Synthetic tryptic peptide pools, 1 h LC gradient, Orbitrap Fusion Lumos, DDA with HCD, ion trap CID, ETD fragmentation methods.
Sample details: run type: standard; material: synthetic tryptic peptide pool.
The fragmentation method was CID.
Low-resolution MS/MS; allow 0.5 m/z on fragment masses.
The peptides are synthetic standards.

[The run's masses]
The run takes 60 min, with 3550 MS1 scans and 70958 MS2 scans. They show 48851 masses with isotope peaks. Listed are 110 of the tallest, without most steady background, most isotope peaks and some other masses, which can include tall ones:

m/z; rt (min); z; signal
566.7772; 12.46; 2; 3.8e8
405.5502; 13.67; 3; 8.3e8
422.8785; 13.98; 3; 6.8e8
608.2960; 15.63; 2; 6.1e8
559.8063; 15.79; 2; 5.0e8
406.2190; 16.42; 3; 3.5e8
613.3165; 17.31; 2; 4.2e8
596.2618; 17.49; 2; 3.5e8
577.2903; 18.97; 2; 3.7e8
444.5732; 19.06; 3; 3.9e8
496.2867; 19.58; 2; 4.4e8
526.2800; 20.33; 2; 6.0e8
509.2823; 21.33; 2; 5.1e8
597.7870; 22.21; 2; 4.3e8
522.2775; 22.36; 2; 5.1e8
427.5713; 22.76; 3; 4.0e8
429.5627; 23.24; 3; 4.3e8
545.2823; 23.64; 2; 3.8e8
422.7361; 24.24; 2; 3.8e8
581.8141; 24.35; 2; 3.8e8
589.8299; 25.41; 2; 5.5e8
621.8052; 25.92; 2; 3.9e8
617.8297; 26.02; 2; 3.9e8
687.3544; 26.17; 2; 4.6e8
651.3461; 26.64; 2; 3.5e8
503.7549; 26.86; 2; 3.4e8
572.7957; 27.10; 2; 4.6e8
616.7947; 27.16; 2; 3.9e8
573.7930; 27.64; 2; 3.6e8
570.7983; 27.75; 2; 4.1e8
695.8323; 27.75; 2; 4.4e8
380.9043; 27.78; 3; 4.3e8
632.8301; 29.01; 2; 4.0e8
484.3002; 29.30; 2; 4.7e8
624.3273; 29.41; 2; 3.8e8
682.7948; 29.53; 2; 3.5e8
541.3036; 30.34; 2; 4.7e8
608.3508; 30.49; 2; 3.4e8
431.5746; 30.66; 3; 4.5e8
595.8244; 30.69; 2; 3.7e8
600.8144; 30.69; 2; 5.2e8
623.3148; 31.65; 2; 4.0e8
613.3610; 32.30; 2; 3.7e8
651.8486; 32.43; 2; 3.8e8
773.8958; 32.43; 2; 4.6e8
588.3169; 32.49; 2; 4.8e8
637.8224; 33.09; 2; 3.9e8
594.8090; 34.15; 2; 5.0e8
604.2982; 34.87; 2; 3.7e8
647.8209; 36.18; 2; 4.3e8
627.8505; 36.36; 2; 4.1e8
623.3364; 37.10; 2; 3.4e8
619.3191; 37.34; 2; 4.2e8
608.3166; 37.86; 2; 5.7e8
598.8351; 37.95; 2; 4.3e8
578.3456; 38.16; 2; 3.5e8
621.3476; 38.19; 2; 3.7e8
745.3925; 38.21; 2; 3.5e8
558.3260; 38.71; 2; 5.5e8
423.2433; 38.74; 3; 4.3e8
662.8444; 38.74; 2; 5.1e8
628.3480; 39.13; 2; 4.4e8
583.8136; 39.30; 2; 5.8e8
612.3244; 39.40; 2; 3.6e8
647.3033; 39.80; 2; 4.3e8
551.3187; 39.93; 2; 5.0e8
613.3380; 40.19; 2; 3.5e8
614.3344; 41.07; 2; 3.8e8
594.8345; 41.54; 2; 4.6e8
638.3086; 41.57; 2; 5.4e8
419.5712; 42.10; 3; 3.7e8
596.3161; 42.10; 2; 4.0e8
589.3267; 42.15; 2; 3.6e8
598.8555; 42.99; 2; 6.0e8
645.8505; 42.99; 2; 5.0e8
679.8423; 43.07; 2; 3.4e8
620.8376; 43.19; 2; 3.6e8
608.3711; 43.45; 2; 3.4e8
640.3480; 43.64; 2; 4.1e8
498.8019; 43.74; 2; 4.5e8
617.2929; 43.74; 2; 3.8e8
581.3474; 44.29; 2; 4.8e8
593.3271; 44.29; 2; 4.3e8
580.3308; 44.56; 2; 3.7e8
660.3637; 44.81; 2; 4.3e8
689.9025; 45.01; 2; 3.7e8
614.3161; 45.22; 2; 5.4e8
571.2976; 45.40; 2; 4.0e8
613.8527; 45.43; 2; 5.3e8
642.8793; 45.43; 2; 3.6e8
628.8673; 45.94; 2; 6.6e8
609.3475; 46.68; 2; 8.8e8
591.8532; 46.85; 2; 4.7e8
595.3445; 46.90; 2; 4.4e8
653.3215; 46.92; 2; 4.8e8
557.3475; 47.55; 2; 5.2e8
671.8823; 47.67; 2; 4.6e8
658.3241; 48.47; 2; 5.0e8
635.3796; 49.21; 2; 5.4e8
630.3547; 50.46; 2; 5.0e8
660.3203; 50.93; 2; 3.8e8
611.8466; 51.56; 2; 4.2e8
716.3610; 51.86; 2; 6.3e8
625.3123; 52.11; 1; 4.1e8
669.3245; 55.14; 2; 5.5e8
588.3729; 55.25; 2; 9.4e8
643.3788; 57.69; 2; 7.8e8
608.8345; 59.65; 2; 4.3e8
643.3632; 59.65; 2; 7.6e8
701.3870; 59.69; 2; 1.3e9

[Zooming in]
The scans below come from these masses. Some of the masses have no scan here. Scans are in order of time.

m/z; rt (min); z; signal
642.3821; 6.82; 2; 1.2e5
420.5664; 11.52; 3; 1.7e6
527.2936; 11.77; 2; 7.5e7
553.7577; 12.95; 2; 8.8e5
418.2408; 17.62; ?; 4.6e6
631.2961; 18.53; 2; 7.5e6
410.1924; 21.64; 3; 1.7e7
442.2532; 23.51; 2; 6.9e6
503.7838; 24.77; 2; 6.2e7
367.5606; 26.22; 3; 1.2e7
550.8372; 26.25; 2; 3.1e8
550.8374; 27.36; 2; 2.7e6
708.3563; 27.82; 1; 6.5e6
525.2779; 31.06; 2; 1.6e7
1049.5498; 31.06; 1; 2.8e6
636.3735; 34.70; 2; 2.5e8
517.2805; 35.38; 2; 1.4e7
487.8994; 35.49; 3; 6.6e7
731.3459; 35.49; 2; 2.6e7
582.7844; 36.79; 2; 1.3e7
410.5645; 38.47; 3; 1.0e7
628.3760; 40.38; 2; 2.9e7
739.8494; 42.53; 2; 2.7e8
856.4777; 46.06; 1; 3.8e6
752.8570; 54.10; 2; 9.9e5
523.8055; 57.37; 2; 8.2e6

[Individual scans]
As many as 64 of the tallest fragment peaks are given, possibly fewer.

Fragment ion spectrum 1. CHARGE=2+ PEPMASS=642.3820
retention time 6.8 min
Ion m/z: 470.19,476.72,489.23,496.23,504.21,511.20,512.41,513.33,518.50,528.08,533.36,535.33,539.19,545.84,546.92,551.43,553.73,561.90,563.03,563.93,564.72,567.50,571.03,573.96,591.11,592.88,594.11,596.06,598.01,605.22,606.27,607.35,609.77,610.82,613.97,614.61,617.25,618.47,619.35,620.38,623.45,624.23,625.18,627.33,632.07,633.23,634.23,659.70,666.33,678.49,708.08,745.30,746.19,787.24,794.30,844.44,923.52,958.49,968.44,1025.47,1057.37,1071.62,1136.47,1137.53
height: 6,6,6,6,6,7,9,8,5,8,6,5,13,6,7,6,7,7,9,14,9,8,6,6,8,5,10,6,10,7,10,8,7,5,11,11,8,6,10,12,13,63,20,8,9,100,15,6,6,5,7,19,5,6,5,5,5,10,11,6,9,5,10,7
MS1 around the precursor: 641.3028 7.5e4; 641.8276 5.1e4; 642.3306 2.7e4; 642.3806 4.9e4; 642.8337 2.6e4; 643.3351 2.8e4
What each peak is:
* 504.21 = y4
* 539.19 = b5
* 632.07 = y5
* 633.23 = parent-H2O^2+
* 745.30 = y6
* 746.19 = y6 iso1
* 844.44 = y7
* 958.49 = y8
* 1071.62 = y9
Suggested sequence: VLLNVIQDLEK
ID confidence: 99%

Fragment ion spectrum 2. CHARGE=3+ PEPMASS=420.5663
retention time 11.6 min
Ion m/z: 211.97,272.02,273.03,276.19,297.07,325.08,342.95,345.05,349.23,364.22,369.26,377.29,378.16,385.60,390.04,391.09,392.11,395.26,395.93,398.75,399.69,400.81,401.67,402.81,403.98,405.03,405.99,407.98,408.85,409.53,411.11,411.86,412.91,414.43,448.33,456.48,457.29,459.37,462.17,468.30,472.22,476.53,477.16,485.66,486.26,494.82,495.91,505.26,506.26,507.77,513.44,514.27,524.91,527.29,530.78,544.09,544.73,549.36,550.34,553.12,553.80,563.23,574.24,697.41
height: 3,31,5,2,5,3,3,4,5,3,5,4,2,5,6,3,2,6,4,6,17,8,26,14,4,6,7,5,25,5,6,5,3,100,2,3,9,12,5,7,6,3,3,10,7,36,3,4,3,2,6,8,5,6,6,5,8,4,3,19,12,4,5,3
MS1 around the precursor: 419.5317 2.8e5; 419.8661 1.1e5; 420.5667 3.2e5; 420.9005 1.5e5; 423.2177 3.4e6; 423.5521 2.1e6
What each peak is:
* 211.97 = b3
* 272.02 = y2
* 325.08 = b4
* 399.69 = y7^2+
* 401.67 = y11^3+
* 414.43 = parent-H2O^3+
* 459.37 = y8-H2O^2+
* 462.17 = b5
* 472.22 = y4
* 485.66 = b10-H2O^2+
* 494.82 = b10^2+
* 553.12 = y10^2+
* 563.23 = b6
* 697.41 = y6
Suggested sequence: GPGLHTPKAEPR
ID confidence: 99%

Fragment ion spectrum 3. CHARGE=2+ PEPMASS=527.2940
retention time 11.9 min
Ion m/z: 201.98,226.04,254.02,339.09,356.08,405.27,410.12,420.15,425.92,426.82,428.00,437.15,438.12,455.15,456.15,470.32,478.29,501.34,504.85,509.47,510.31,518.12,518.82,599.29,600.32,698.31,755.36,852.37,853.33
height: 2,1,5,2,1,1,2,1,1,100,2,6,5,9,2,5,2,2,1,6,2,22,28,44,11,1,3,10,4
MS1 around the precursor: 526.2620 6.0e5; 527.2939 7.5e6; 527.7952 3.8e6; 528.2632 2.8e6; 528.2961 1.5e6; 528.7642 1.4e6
What each peak is:
* 201.98 = b2
* 339.09 = b4-NH3
* 426.82 = y9^2+
* 437.15 = b5-H2O
* 455.15 = b5
* 456.15 = b5 iso1
* 470.32 = y10^2+
* 518.12 = parent-H2O^2+
* 599.29 = y6
* 600.32 = y6 iso1
* 755.36 = y8
* 852.37 = y9
* 853.33 = y9 iso1
Suggested sequence: NSPGVPAGAKR
ID confidence: 99%

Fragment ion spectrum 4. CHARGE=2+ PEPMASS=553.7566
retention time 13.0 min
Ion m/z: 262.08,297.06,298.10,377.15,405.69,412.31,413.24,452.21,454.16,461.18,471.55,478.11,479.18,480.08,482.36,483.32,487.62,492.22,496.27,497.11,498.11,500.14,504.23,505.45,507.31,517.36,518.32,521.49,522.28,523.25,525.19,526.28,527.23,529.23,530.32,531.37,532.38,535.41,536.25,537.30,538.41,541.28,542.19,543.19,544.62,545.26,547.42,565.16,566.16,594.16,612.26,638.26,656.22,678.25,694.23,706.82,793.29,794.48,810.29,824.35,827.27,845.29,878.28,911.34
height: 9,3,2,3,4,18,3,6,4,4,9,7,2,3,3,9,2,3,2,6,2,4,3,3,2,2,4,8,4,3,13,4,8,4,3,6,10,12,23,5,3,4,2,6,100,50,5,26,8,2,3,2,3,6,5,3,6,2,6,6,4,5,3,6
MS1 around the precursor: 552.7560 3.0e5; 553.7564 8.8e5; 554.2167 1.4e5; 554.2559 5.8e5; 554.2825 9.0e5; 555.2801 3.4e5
What each peak is:
* 262.08 = y2
* 297.06 = b3-NH3
* 377.15 = y3
* 478.11 = y4
* 479.18 = y4 iso1
* 525.19 = b5-NH3
* 526.28 = b5-NH3 iso1
* 542.19 = b5
* 544.62 = parent-H2O^2+
* 565.16 = y5
* 566.16 = y5 iso1
* 612.26 = b6-NH3
* 678.25 = y6
* 793.29 = y7
* 794.48 = y7 iso1
* 827.27 = b8-H2O
* 845.29 = b8
Suggested sequence: QGQDLSTDSR
ID confidence: 99%

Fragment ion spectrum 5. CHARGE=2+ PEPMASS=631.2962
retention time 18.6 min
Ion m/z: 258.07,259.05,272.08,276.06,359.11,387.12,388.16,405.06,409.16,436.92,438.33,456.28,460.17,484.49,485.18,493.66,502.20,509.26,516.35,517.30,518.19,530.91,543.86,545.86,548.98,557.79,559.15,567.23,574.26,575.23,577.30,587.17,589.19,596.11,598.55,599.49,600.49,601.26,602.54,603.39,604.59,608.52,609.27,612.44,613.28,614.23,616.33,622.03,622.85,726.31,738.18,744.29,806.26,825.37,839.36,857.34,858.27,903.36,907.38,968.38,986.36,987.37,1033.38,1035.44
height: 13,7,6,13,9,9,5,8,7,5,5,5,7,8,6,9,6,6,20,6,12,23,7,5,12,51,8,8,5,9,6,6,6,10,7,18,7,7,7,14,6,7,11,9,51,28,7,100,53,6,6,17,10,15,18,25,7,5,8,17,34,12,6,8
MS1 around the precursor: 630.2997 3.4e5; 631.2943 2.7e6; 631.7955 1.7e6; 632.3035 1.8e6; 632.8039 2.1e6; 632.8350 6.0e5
What each peak is:
* 258.07 = y2-H2O
* 272.08 = a3
* 276.06 = y2
* 387.12 = y3-H2O
* 405.06 = y3
* 438.33 = b4-H2O
* 456.28 = b4
* 493.66 = b8^2+
* 518.19 = y4
* 557.79 = b9^2+ or y9-H2O^2+
* 567.23 = y9^2+
* 616.33 = b5
* 622.03 = parent-H2O^2+
* 726.31 = b6-H2O
* 744.29 = b6
* 806.26 = y6
* 839.36 = b7-H2O
* 857.34 = b7
* 858.27 = b7 iso1
* 968.38 = b8-H2O
* 986.36 = b8
* 987.37 = b8 iso1
* 1033.38 = y8
Suggested sequence: EVARC(+57.02)QLEQE
ID confidence: 99%

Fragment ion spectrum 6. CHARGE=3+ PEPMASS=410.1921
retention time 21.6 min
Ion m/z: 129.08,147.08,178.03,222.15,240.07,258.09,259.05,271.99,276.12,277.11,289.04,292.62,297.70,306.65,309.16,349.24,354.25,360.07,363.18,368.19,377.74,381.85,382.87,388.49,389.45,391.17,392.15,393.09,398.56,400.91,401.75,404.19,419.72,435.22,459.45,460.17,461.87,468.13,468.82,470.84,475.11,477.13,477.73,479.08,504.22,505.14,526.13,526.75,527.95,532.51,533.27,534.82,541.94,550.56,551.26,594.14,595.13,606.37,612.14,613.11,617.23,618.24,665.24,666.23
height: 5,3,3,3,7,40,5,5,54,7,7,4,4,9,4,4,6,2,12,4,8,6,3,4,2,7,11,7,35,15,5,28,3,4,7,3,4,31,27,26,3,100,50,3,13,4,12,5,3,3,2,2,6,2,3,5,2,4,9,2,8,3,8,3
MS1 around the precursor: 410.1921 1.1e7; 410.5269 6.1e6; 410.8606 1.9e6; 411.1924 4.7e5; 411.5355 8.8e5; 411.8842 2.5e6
What each peak is:
* 129.08 = y1-H2O
* 147.08 = y1
* 258.09 = y2-H2O
* 271.99 = b2-NH3
* 276.12 = y2
* 289.04 = b2
* 306.65 = b5^2+
* 309.16 = y5^2+
* 360.07 = b3
* 363.18 = b6^2+
* 391.17 = y3
* 404.19 = parent-H2O^3+
* 435.22 = y7^2+
* 468.13 = b8-H2O^2+
* 470.84 = y8^2+
* 475.11 = b4
* 477.13 = b8^2+
* 504.22 = y4
* 505.14 = y4 iso1
* 612.14 = b5
* 613.11 = b5 iso1
* 617.23 = y5
* 618.24 = y5 iso1
Suggested sequence: C(+57.02)QADHLLDEK
ID confidence: 99%

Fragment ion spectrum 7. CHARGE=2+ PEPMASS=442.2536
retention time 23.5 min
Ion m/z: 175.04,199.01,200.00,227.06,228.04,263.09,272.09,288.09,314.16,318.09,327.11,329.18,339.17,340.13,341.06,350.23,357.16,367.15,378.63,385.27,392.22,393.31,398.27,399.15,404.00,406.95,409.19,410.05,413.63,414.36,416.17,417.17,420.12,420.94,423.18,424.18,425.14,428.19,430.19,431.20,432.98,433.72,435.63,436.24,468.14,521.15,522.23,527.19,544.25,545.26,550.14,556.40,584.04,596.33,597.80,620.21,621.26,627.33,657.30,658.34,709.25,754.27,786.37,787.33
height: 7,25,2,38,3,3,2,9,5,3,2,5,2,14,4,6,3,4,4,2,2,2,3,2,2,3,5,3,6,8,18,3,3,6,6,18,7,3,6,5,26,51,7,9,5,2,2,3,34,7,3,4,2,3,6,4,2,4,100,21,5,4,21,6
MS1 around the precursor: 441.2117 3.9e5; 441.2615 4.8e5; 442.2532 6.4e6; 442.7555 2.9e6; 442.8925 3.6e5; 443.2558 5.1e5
What each peak is:
* 175.04 = y1
* 199.01 = a2
* 227.06 = b2
* 288.09 = y2
* 340.13 = b3
* 416.17 = y3
* 417.17 = y3 iso1
* 432.98 = parent-H2O^2+
* 468.14 = b4
* 527.19 = y4-NH3
* 544.25 = y4
* 545.26 = y4 iso1
* 596.33 = b5
* 657.30 = y5
* 658.34 = y5 iso1
* 709.25 = b6
* 786.37 = y6
* 787.33 = y6 iso1
Suggested sequence: PELQQLR
ID confidence: 99%

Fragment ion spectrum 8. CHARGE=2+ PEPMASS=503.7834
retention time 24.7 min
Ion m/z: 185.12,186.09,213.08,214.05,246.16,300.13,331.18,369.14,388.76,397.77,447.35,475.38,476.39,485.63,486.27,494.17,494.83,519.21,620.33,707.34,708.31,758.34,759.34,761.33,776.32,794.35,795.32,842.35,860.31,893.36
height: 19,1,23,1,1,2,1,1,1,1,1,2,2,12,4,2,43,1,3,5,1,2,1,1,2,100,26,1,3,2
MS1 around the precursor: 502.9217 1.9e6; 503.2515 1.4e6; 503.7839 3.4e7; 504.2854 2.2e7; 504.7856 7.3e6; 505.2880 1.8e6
What each peak is:
* 185.12 = a2
* 213.08 = b2
* 246.16 = y2
* 300.13 = b3
* 494.83 = parent-H2O^2+
* 620.33 = y5
* 707.34 = y6
* 708.31 = y6 iso1
* 761.33 = b7
* 794.35 = y7
* 795.32 = y7 iso1
* 860.31 = b8
Suggested sequence: LVSSTC(+57.02)IVK
ID confidence: 99%

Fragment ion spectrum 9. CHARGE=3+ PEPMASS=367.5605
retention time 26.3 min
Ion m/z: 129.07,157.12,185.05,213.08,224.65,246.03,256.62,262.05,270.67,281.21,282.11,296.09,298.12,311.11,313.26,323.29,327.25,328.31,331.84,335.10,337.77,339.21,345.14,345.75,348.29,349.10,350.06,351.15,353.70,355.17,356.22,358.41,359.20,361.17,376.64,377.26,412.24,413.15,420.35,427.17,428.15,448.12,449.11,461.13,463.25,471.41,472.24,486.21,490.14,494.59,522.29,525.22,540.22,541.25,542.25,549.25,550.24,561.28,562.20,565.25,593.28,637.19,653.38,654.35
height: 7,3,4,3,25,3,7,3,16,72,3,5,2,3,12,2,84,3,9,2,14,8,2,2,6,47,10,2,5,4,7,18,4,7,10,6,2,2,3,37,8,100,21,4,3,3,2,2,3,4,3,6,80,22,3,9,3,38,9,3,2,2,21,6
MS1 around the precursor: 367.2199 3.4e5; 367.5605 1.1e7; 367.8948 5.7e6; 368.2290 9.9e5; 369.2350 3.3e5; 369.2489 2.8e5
What each peak is:
* 224.65 = y4^2+
* 262.05 = y2
* 270.67 = b6^2+
* 281.21 = y5^2+
* 327.25 = b7^2+
* 337.77 = y6^2+
* 349.10 = y3
* 350.06 = y3 iso1
* 356.22 = b4
* 376.64 = b8^2+
* 427.17 = b5
* 428.15 = b5 iso1
* 448.12 = y4
* 449.11 = y4 iso1
* 540.22 = b6
* 541.25 = b6 iso1
* 561.28 = y5
* 562.20 = y5 iso1
* 653.38 = b7
* 654.35 = b7 iso1
Suggested sequence: KAGVAILVSDK
ID confidence: 99%

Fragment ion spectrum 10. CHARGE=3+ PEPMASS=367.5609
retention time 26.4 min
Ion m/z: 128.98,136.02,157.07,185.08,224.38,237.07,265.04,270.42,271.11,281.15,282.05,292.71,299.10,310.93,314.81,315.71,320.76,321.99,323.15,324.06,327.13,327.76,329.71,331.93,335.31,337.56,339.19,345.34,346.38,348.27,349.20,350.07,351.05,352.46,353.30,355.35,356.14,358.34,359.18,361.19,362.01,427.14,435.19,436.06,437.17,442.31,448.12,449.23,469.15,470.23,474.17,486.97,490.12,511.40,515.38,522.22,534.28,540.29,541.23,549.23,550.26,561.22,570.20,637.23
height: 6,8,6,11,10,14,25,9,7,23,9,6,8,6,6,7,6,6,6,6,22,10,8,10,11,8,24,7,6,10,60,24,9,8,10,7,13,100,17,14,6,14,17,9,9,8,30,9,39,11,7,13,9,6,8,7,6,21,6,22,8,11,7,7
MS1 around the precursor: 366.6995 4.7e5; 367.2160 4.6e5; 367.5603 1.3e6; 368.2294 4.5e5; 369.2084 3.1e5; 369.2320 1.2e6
Same precursor as scan 9 and at about the same time. The peaks in common include scan 9's b5, b6, b7^2+, y3, y4, y5, y5^2+ and y6^2+.
What each peak is:
* 281.15 = y5^2+
* 327.13 = b7^2+
* 337.56 = y6^2+
* 349.20 = y3
* 356.14 = b4
* 427.14 = b5
* 448.12 = y4
* 449.23 = y4 iso1
* 469.15 = b10-NH3^2+ or b10-H2O^2+
* 486.97 = y10^2+
* 522.22 = b6-H2O
* 540.29 = b6
* 541.23 = b6 iso1
* 561.22 = y5
Suggested sequence: KAGVAILVSDK
ID confidence: 99%

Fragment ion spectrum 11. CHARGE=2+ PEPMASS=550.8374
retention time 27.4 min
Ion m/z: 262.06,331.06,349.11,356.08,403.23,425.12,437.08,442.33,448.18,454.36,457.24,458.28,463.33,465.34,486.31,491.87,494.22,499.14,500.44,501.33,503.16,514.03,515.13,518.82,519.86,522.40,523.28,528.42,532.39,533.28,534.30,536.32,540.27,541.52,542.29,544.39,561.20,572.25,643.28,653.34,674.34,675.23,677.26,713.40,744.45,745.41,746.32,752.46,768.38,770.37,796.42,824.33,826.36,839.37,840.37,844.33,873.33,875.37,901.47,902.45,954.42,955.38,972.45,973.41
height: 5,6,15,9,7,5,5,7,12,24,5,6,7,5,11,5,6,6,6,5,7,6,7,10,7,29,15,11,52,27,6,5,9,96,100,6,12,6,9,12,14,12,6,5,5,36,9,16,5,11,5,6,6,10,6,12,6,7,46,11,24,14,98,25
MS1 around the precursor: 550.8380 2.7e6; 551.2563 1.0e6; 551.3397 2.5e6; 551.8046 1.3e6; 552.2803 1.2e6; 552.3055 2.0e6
Same neutral mass as scan 9, at another charge. Recurring here: scan 9's b4, b6, b7, y2, y3, y4 and y5.
What each peak is:
* 262.06 = y2
* 331.06 = y3-H2O
* 349.11 = y3
* 356.08 = b4
* 448.18 = y4
* 540.27 = b6
* 541.52 = parent-H2O^2+
* 561.20 = y5
* 653.34 = b7
* 674.34 = y6
* 745.41 = y7
* 746.32 = y7 iso1
* 752.46 = b8
* 826.36 = y8-H2O
* 839.37 = b9
* 840.37 = b9 iso1
* 844.33 = y8
* 901.47 = y9
* 902.45 = y9 iso1
* 954.42 = b10
* 955.38 = b10 iso1
* 972.45 = y10
* 973.41 = y10 iso1
Suggested sequence: KAGVAILVSDK
ID confidence: 99%

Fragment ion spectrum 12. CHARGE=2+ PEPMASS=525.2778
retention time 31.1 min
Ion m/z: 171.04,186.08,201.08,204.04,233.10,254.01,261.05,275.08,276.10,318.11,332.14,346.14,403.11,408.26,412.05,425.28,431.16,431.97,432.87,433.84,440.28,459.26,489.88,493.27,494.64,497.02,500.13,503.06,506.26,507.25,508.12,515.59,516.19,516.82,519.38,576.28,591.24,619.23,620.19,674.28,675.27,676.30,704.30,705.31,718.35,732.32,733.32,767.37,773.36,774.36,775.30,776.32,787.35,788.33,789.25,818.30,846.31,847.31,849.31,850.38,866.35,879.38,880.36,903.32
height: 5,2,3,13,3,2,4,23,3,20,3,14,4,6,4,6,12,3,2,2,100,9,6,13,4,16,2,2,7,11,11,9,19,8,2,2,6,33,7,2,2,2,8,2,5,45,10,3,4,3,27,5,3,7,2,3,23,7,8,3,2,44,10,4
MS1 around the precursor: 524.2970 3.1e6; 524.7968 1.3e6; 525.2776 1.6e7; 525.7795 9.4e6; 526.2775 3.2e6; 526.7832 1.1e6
What each peak is:
* 171.04 = b2
* 186.08 = y2-H2O
* 204.04 = y2
* 275.08 = y3
* 318.11 = b3
* 346.14 = y4
* 403.11 = a4
* 431.16 = b4
* 431.97 = b4 iso1
* 440.28 = y8^2+
* 459.26 = y5
* 516.19 = parent-H2O^2+
* 591.24 = b5
* 619.23 = y6
* 620.19 = y6 iso1
* 676.30 = a6
* 704.30 = b6
* 705.31 = b6 iso1
* 732.32 = y7
* 733.32 = y7 iso1
* 775.30 = b7
* 776.32 = b7 iso1
* 846.31 = b8
* 847.31 = b8 iso1
* 879.38 = y8
* 880.36 = y8 iso1
* 903.32 = b9
Suggested sequence: AVM(+15.99)LC(+57.02)LAAGK
ID confidence: 99%

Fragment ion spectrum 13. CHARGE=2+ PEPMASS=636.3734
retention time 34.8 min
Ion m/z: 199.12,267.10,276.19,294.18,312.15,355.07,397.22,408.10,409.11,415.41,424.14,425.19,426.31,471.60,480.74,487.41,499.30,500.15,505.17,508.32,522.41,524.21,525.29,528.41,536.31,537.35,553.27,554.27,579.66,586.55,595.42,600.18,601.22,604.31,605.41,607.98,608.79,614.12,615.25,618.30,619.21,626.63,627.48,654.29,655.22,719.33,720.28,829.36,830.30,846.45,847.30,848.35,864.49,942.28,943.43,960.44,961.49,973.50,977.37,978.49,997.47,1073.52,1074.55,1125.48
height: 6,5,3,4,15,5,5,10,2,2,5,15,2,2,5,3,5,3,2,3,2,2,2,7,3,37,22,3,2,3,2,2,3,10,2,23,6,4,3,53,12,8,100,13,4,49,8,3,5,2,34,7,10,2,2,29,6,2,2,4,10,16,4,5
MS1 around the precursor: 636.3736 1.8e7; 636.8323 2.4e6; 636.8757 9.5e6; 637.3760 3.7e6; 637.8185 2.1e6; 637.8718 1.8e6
What each peak is:
* 199.12 = b2
* 312.15 = b3
* 397.22 = a4
* 408.10 = y3
* 409.11 = y3 iso1
* 424.14 = y7^2+
* 425.19 = b4
* 426.31 = b4 iso1
* 525.29 = a5
* 536.31 = b5-NH3
* 537.35 = y9^2+
* 553.27 = b5
* 554.27 = b5 iso1
* 601.22 = y5-NH3
* 618.30 = y5
* 619.21 = y5 iso1
* 627.48 = parent-H2O^2+
* 654.29 = b6
* 655.22 = b6 iso1
* 719.33 = y6
* 720.28 = y6 iso1
* 829.36 = y7-H2O
* 830.30 = y7-NH3
* 846.45 = b8-H2O
* 847.30 = y7
* 848.35 = y7 iso1
* 864.49 = b8
* 943.43 = y8-NH3
* 960.44 = y8
* 978.49 = b9
* 1073.52 = y9
* 1074.55 = y9 iso1
* 1125.48 = b10
Suggested sequence: VVIIQTPINM(+15.99)K
ID confidence: 99%

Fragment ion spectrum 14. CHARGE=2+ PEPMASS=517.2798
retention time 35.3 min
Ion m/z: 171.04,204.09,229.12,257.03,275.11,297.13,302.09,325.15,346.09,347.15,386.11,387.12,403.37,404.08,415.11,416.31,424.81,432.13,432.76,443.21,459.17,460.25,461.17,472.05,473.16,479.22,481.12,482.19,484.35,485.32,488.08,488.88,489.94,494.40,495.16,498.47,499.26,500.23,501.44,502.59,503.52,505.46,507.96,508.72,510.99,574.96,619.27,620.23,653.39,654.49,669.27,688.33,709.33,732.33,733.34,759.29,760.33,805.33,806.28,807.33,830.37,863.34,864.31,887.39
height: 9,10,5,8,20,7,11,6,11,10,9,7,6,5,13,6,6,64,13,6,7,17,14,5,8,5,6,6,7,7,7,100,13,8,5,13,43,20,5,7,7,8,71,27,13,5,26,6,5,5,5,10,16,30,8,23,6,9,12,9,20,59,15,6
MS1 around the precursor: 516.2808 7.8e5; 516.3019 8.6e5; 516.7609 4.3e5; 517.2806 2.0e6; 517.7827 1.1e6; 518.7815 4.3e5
Against scan 12, this peptide measures about 16.00 Da lighter. The peaks in common include scan 12's b2, y2, y3, y4, y5, y6 and y7. Moved by the same mass: that scan's b3 to 302.09, b4 to 415.11, b6 to 688.33, b7 to 759.29, b8 to 830.37.
What each peak is:
* 171.04 = b2
* 204.09 = y2
* 257.03 = y3-H2O
* 275.11 = y3
* 302.09 = b3
* 346.09 = y4
* 415.11 = b4
* 432.13 = y8^2+
* 459.17 = y5
* 507.96 = parent-H2O^2+
* 619.27 = y6
* 620.23 = y6 iso1
* 688.33 = b6
* 732.33 = y7
* 733.34 = y7 iso1
* 759.29 = b7
* 760.33 = b7 iso1
* 830.37 = b8
* 863.34 = y8
* 864.31 = y8 iso1
* 887.39 = b9
Suggested sequence: AVMLC(+57.02)LAAGK
ID confidence: 99%

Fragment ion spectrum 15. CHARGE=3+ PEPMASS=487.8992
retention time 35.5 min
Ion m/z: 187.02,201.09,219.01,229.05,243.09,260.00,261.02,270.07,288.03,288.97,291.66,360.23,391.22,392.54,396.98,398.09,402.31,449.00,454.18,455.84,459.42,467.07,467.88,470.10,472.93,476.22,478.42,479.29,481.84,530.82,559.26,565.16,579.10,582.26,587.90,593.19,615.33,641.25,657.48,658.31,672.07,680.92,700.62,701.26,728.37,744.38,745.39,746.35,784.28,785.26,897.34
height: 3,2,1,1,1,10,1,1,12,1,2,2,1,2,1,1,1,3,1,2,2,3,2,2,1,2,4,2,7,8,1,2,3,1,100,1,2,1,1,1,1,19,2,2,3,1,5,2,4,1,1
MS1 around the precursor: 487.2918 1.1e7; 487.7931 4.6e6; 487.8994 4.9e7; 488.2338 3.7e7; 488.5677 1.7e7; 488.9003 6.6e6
What each peak is:
* 260.00 = a2
* 288.03 = b2
* 291.66 = y4^2+
* 481.84 = parent-H2O^3+
* 530.82 = y8^2+
* 565.16 = b4
* 587.90 = y9^2+
* 680.92 = y10^2+
* 784.28 = y6
* 785.26 = y6 iso1
Suggested sequence: TWNYISDFC(+57.02)KK
ID confidence: 99%

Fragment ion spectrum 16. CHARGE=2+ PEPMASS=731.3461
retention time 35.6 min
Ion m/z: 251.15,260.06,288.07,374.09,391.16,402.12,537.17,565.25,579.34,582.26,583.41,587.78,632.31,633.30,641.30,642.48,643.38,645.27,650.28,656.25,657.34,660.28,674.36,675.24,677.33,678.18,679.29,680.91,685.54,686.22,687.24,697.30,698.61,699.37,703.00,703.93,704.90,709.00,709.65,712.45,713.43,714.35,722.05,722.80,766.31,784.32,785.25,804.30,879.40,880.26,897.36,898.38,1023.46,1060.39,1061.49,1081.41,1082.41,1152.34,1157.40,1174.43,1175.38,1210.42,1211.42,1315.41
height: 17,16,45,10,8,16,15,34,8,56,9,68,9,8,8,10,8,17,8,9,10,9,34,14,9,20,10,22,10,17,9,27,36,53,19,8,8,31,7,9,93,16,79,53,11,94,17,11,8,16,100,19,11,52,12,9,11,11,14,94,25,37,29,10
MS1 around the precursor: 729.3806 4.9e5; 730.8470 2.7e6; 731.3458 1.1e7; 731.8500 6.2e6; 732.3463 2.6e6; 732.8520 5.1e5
Same neutral mass as scan 15, at another charge and at about the same time. The peaks in common include that scan's b2, b4, y6, y9^2+ and y10^2+.
What each peak is:
* 260.06 = a2
* 288.07 = b2
* 374.09 = a3
* 402.12 = b3
* 537.17 = a4
* 565.25 = b4
* 582.26 = y4
* 583.41 = y4 iso1
* 587.78 = y9^2+
* 650.28 = a5
* 660.28 = b5-H2O
* 678.18 = b5
* 680.91 = y10^2+
* 697.30 = y5
* 722.05 = parent-H2O^2+
* 766.31 = y6-H2O
* 784.32 = y6
* 785.25 = y6 iso1
* 879.40 = y7-H2O
* 880.26 = b7
* 897.36 = y7
* 898.38 = y7 iso1
* 1060.39 = y8
* 1061.49 = y8 iso1
* 1174.43 = y9
* 1175.38 = y9 iso1
* 1315.41 = b10
Suggested sequence: TWNYISDFC(+57.02)KK
ID confidence: 99%

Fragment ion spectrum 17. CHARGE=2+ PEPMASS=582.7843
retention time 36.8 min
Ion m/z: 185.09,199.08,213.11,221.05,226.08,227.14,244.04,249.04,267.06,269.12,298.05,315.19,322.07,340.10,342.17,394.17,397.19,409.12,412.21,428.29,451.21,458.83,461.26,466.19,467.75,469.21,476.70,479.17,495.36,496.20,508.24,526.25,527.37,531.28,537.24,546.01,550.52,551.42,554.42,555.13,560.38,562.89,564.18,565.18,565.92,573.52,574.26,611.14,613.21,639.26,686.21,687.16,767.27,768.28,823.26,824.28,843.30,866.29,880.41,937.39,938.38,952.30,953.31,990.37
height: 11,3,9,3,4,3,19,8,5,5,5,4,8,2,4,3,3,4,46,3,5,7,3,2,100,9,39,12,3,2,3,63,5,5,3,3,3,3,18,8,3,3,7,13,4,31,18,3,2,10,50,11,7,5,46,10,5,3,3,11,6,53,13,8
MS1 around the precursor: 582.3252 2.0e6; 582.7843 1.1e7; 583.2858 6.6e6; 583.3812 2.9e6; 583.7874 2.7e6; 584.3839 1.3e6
What each peak is:
* 185.09 = a2
* 213.11 = b2
* 322.07 = y2
* 342.17 = b3
* 412.21 = y6^2+
* 461.26 = b4-H2O
* 467.75 = y7-H2O^2+
* 469.21 = y3
* 476.70 = y7^2+
* 479.17 = b4
* 526.25 = y4
* 527.37 = y4 iso1
* 573.52 = parent-H2O^2+
* 639.26 = b5
* 686.21 = y5
* 687.16 = y5 iso1
* 823.26 = y6
* 824.28 = y6 iso1
* 843.30 = b7
* 952.30 = y7
* 953.31 = y7 iso1
* 990.37 = b8
Suggested sequence: LVEHC(+57.02)GFFR
ID confidence: 99%

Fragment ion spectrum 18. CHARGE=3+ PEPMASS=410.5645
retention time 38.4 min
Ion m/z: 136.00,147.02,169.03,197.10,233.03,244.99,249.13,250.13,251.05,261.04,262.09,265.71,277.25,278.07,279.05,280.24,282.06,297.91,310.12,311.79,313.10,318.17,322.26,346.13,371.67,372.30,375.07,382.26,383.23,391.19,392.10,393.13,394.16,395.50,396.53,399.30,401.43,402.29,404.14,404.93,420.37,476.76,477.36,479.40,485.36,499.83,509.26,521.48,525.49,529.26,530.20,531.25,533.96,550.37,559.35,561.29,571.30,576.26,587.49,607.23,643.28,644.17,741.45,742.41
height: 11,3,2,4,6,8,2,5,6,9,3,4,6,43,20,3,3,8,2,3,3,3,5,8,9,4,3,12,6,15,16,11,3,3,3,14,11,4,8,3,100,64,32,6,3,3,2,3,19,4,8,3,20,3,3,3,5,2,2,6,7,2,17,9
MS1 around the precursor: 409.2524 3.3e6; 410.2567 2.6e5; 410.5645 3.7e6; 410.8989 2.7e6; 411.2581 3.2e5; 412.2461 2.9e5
What each peak is:
* 136.00 = imm. Y
* 261.04 = b2-NH3
* 278.07 = b2
* 371.67 = y6^2+
* 391.19 = b3
* 393.13 = y3
* 394.16 = y3 iso1
* 420.37 = y7^2+
* 476.76 = y8^2+
* 530.20 = y4
* 531.25 = y4 iso1
* 533.96 = y9^2+
* 643.28 = y5
* 644.17 = y5 iso1
Suggested sequence: YNIPVIHAFR
ID confidence: 99%

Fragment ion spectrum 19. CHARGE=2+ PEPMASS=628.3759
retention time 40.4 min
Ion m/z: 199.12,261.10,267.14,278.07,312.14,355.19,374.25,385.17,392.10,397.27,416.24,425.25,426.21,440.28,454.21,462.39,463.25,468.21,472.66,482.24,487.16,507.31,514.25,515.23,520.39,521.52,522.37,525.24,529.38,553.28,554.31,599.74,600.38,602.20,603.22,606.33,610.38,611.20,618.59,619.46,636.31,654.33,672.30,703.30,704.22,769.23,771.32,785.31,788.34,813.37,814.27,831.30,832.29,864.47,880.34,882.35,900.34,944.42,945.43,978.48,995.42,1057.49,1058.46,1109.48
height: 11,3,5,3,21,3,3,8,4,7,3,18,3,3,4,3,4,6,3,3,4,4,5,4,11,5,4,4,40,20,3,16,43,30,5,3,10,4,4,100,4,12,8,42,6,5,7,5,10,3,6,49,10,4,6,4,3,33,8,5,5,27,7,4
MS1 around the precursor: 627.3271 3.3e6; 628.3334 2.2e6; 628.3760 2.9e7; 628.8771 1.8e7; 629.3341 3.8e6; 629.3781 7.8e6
Compared with scan 13, the neutral mass is about 15.99 Da lighter. Shared peaks include scan 13's b2, b3, b4, b5, b6, b8 and b9. Moved by the same mass: scan 13's b10 to 1109.48, y3 to 392.10, y5 to 602.20, y6 to 703.30, y7 to 831.30.
What each peak is:
* 199.12 = b2
* 261.10 = y2-NH3
* 278.07 = y2
* 312.14 = b3
* 392.10 = y3
* 397.27 = a4
* 416.24 = y7^2+
* 425.25 = b4
* 426.21 = b4 iso1
* 472.66 = y8^2+
* 487.16 = y4-H2O
* 520.39 = y9-H2O^2+
* 529.38 = y9^2+
* 553.28 = b5
* 554.31 = b5 iso1
* 602.20 = y5
* 603.22 = y5 iso1
* 619.46 = parent-H2O^2+
* 636.31 = b6-H2O
* 654.33 = b6
* 703.30 = y6
* 704.22 = y6 iso1
* 813.37 = y7-H2O
* 814.27 = y7-NH3
* 831.30 = y7
* 832.29 = y7 iso1
* 864.47 = b8
* 944.42 = y8
* 945.43 = y8 iso1
* 978.48 = b9
* 1057.49 = y9
* 1058.46 = y9 iso1
* 1109.48 = b10
Suggested sequence: VVIIQTPINMK
ID confidence: 99%

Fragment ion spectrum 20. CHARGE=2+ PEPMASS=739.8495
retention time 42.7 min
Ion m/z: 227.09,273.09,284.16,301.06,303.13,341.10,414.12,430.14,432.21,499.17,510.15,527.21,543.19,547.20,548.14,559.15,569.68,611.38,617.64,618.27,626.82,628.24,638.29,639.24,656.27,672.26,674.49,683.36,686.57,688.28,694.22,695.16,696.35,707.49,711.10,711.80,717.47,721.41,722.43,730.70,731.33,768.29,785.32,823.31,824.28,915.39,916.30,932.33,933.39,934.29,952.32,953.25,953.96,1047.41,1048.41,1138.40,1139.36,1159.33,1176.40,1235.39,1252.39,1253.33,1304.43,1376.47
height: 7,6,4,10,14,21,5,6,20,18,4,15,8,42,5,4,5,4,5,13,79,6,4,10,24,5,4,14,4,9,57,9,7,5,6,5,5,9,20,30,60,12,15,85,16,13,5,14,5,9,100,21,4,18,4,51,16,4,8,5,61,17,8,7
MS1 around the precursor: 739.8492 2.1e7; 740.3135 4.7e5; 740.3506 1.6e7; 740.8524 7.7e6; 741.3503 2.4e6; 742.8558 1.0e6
What each peak is:
* 227.09 = b2
* 303.13 = y2
* 341.10 = b3
* 414.12 = y3-H2O
* 432.21 = y3
* 499.17 = a4
* 510.15 = b4-NH3
* 527.21 = b4
* 547.20 = y4
* 548.14 = y4 iso1
* 569.68 = y8^2+
* 626.82 = y9^2+
* 628.24 = a5
* 638.29 = b5-H2O
* 639.24 = b5-NH3
* 656.27 = b5
* 683.36 = y10^2+
* 694.22 = y5
* 695.16 = y5 iso1
* 730.70 = parent-H2O^2+
* 768.29 = b6-NH3
* 785.32 = b6
* 823.31 = y6
* 824.28 = y6 iso1
* 915.39 = b7-NH3
* 916.30 = b7-NH3 iso1
* 932.33 = b7
* 933.39 = b7 iso1
* 934.29 = y7-H2O
* 952.32 = y7
* 953.25 = y7 iso1
* 1047.41 = b8
* 1048.41 = b8 iso1
* 1138.40 = y8
* 1139.36 = y8 iso1
* 1159.33 = b9-NH3
* 1176.40 = b9
* 1235.39 = y9-NH3
* 1252.39 = y9
* 1253.33 = y9 iso1
* 1304.43 = b10
Suggested sequence: LLNWEEFDEQR
ID confidence: 99%

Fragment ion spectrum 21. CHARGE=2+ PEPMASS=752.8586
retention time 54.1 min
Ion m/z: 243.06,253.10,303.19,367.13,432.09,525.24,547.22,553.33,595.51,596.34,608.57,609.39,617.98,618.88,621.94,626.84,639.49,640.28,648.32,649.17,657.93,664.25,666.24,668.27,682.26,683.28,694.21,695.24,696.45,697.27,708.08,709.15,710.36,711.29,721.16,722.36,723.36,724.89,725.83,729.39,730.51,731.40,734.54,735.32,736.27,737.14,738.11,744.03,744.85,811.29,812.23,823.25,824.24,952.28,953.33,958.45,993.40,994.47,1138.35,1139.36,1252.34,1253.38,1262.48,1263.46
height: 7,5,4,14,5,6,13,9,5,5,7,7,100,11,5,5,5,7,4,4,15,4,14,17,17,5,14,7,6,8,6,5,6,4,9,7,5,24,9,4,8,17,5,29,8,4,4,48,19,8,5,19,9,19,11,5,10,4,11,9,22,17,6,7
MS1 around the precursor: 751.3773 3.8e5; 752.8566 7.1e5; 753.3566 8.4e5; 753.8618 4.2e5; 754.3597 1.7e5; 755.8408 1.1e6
Against scan 20, the neutral mass is about 26.02 Da heavier. The peaks in common include scan 20's y3, y4, y5, y6, y7, y8, y9 and y9^2+. Shifted by that mass: scan 20's b2 to 253.10, b3 to 367.13, b4 to 553.33, b5 to 682.26, b6 to 811.29.
What each peak is:
* 253.10 = b2
* 303.19 = y2
* 367.13 = b3
* 432.09 = y3
* 525.24 = a4
* 547.22 = y4
* 553.33 = b4
* 617.98 = y9-H2O^2+
* 626.84 = y9^2+
* 664.25 = b5-H2O
* 682.26 = b5
* 694.21 = y5
* 695.24 = y5 iso1
* 744.03 = parent-H2O^2+
* 811.29 = b6
* 812.23 = b6 iso1
* 823.25 = y6
* 824.24 = y6 iso1
* 952.28 = y7
* 953.33 = y7 iso1
* 958.45 = b7
* 1138.35 = y8
* 1139.36 = y8 iso1
* 1252.34 = y9
* 1253.38 = y9 iso1
Suggested sequence: (+26.02)-LLNWEEFDEQR
ID confidence: 85%

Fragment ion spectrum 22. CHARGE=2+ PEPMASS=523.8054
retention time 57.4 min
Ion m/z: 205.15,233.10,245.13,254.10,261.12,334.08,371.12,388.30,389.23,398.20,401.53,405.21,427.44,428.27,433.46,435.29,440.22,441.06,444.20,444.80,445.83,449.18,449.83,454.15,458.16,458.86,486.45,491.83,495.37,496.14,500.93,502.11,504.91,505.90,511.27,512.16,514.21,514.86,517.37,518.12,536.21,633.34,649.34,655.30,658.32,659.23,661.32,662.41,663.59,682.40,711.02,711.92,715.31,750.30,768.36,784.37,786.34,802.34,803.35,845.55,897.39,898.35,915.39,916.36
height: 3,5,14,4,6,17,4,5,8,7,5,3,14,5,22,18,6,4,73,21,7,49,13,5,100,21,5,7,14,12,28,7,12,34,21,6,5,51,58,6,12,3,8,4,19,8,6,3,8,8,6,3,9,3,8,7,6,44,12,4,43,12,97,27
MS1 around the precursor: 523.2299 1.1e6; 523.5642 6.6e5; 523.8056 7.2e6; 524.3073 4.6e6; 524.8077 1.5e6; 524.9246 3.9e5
What each peak is:
* 233.10 = a2
* 245.13 = y2
* 261.12 = b2
* 371.12 = y4-H2O
* 389.23 = y4
* 398.20 = b3
* 458.16 = b8^2+
* 511.27 = b4
* 512.16 = b4 iso1
* 514.86 = parent-H2O^2+
* 536.21 = y5
* 649.34 = y6
* 658.32 = b5
* 659.23 = b5 iso1
* 715.31 = b6
* 768.36 = y7-H2O
* 784.37 = b7-H2O
* 786.34 = y7
* 802.34 = b7
* 803.35 = b7 iso1
* 897.39 = b8-H2O
* 898.35 = b8-H2O iso1
* 915.39 = b8
* 916.36 = b8 iso1
Suggested sequence: FLHIFGSLL
ID confidence: 99%

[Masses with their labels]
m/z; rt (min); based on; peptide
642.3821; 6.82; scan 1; VLLNVIQDLEK
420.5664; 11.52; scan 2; GPGLHTPKAEPR
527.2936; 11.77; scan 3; NSPGVPAGAKR
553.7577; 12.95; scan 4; QGQDLSTDSR
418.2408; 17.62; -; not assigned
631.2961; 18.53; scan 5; EVARC(+57.02)QLEQE
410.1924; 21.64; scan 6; C(+57.02)QADHLLDEK
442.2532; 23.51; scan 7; PELQQLR
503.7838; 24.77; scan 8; LVSSTC(+57.02)IVK
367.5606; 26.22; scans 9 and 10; KAGVAILVSDK
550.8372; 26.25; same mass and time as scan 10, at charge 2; KAGVAILVSDK
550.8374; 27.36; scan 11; KAGVAILVSDK
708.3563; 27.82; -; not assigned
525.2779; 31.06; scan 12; AVM(+15.99)LC(+57.02)LAAGK
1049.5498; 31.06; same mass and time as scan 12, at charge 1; AVM(+15.99)LC(+57.02)LAAGK
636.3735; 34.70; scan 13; VVIIQTPINM(+15.99)K
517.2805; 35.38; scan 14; AVMLC(+57.02)LAAGK
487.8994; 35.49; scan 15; TWNYISDFC(+57.02)KK
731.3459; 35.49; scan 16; TWNYISDFC(+57.02)KK
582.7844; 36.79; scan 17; LVEHC(+57.02)GFFR
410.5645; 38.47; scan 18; YNIPVIHAFR
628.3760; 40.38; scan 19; VVIIQTPINMK
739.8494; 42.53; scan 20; LLNWEEFDEQR
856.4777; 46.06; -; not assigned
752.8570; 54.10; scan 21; (+26.02)-LLNWEEFDEQR
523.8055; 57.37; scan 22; FLHIFGSLL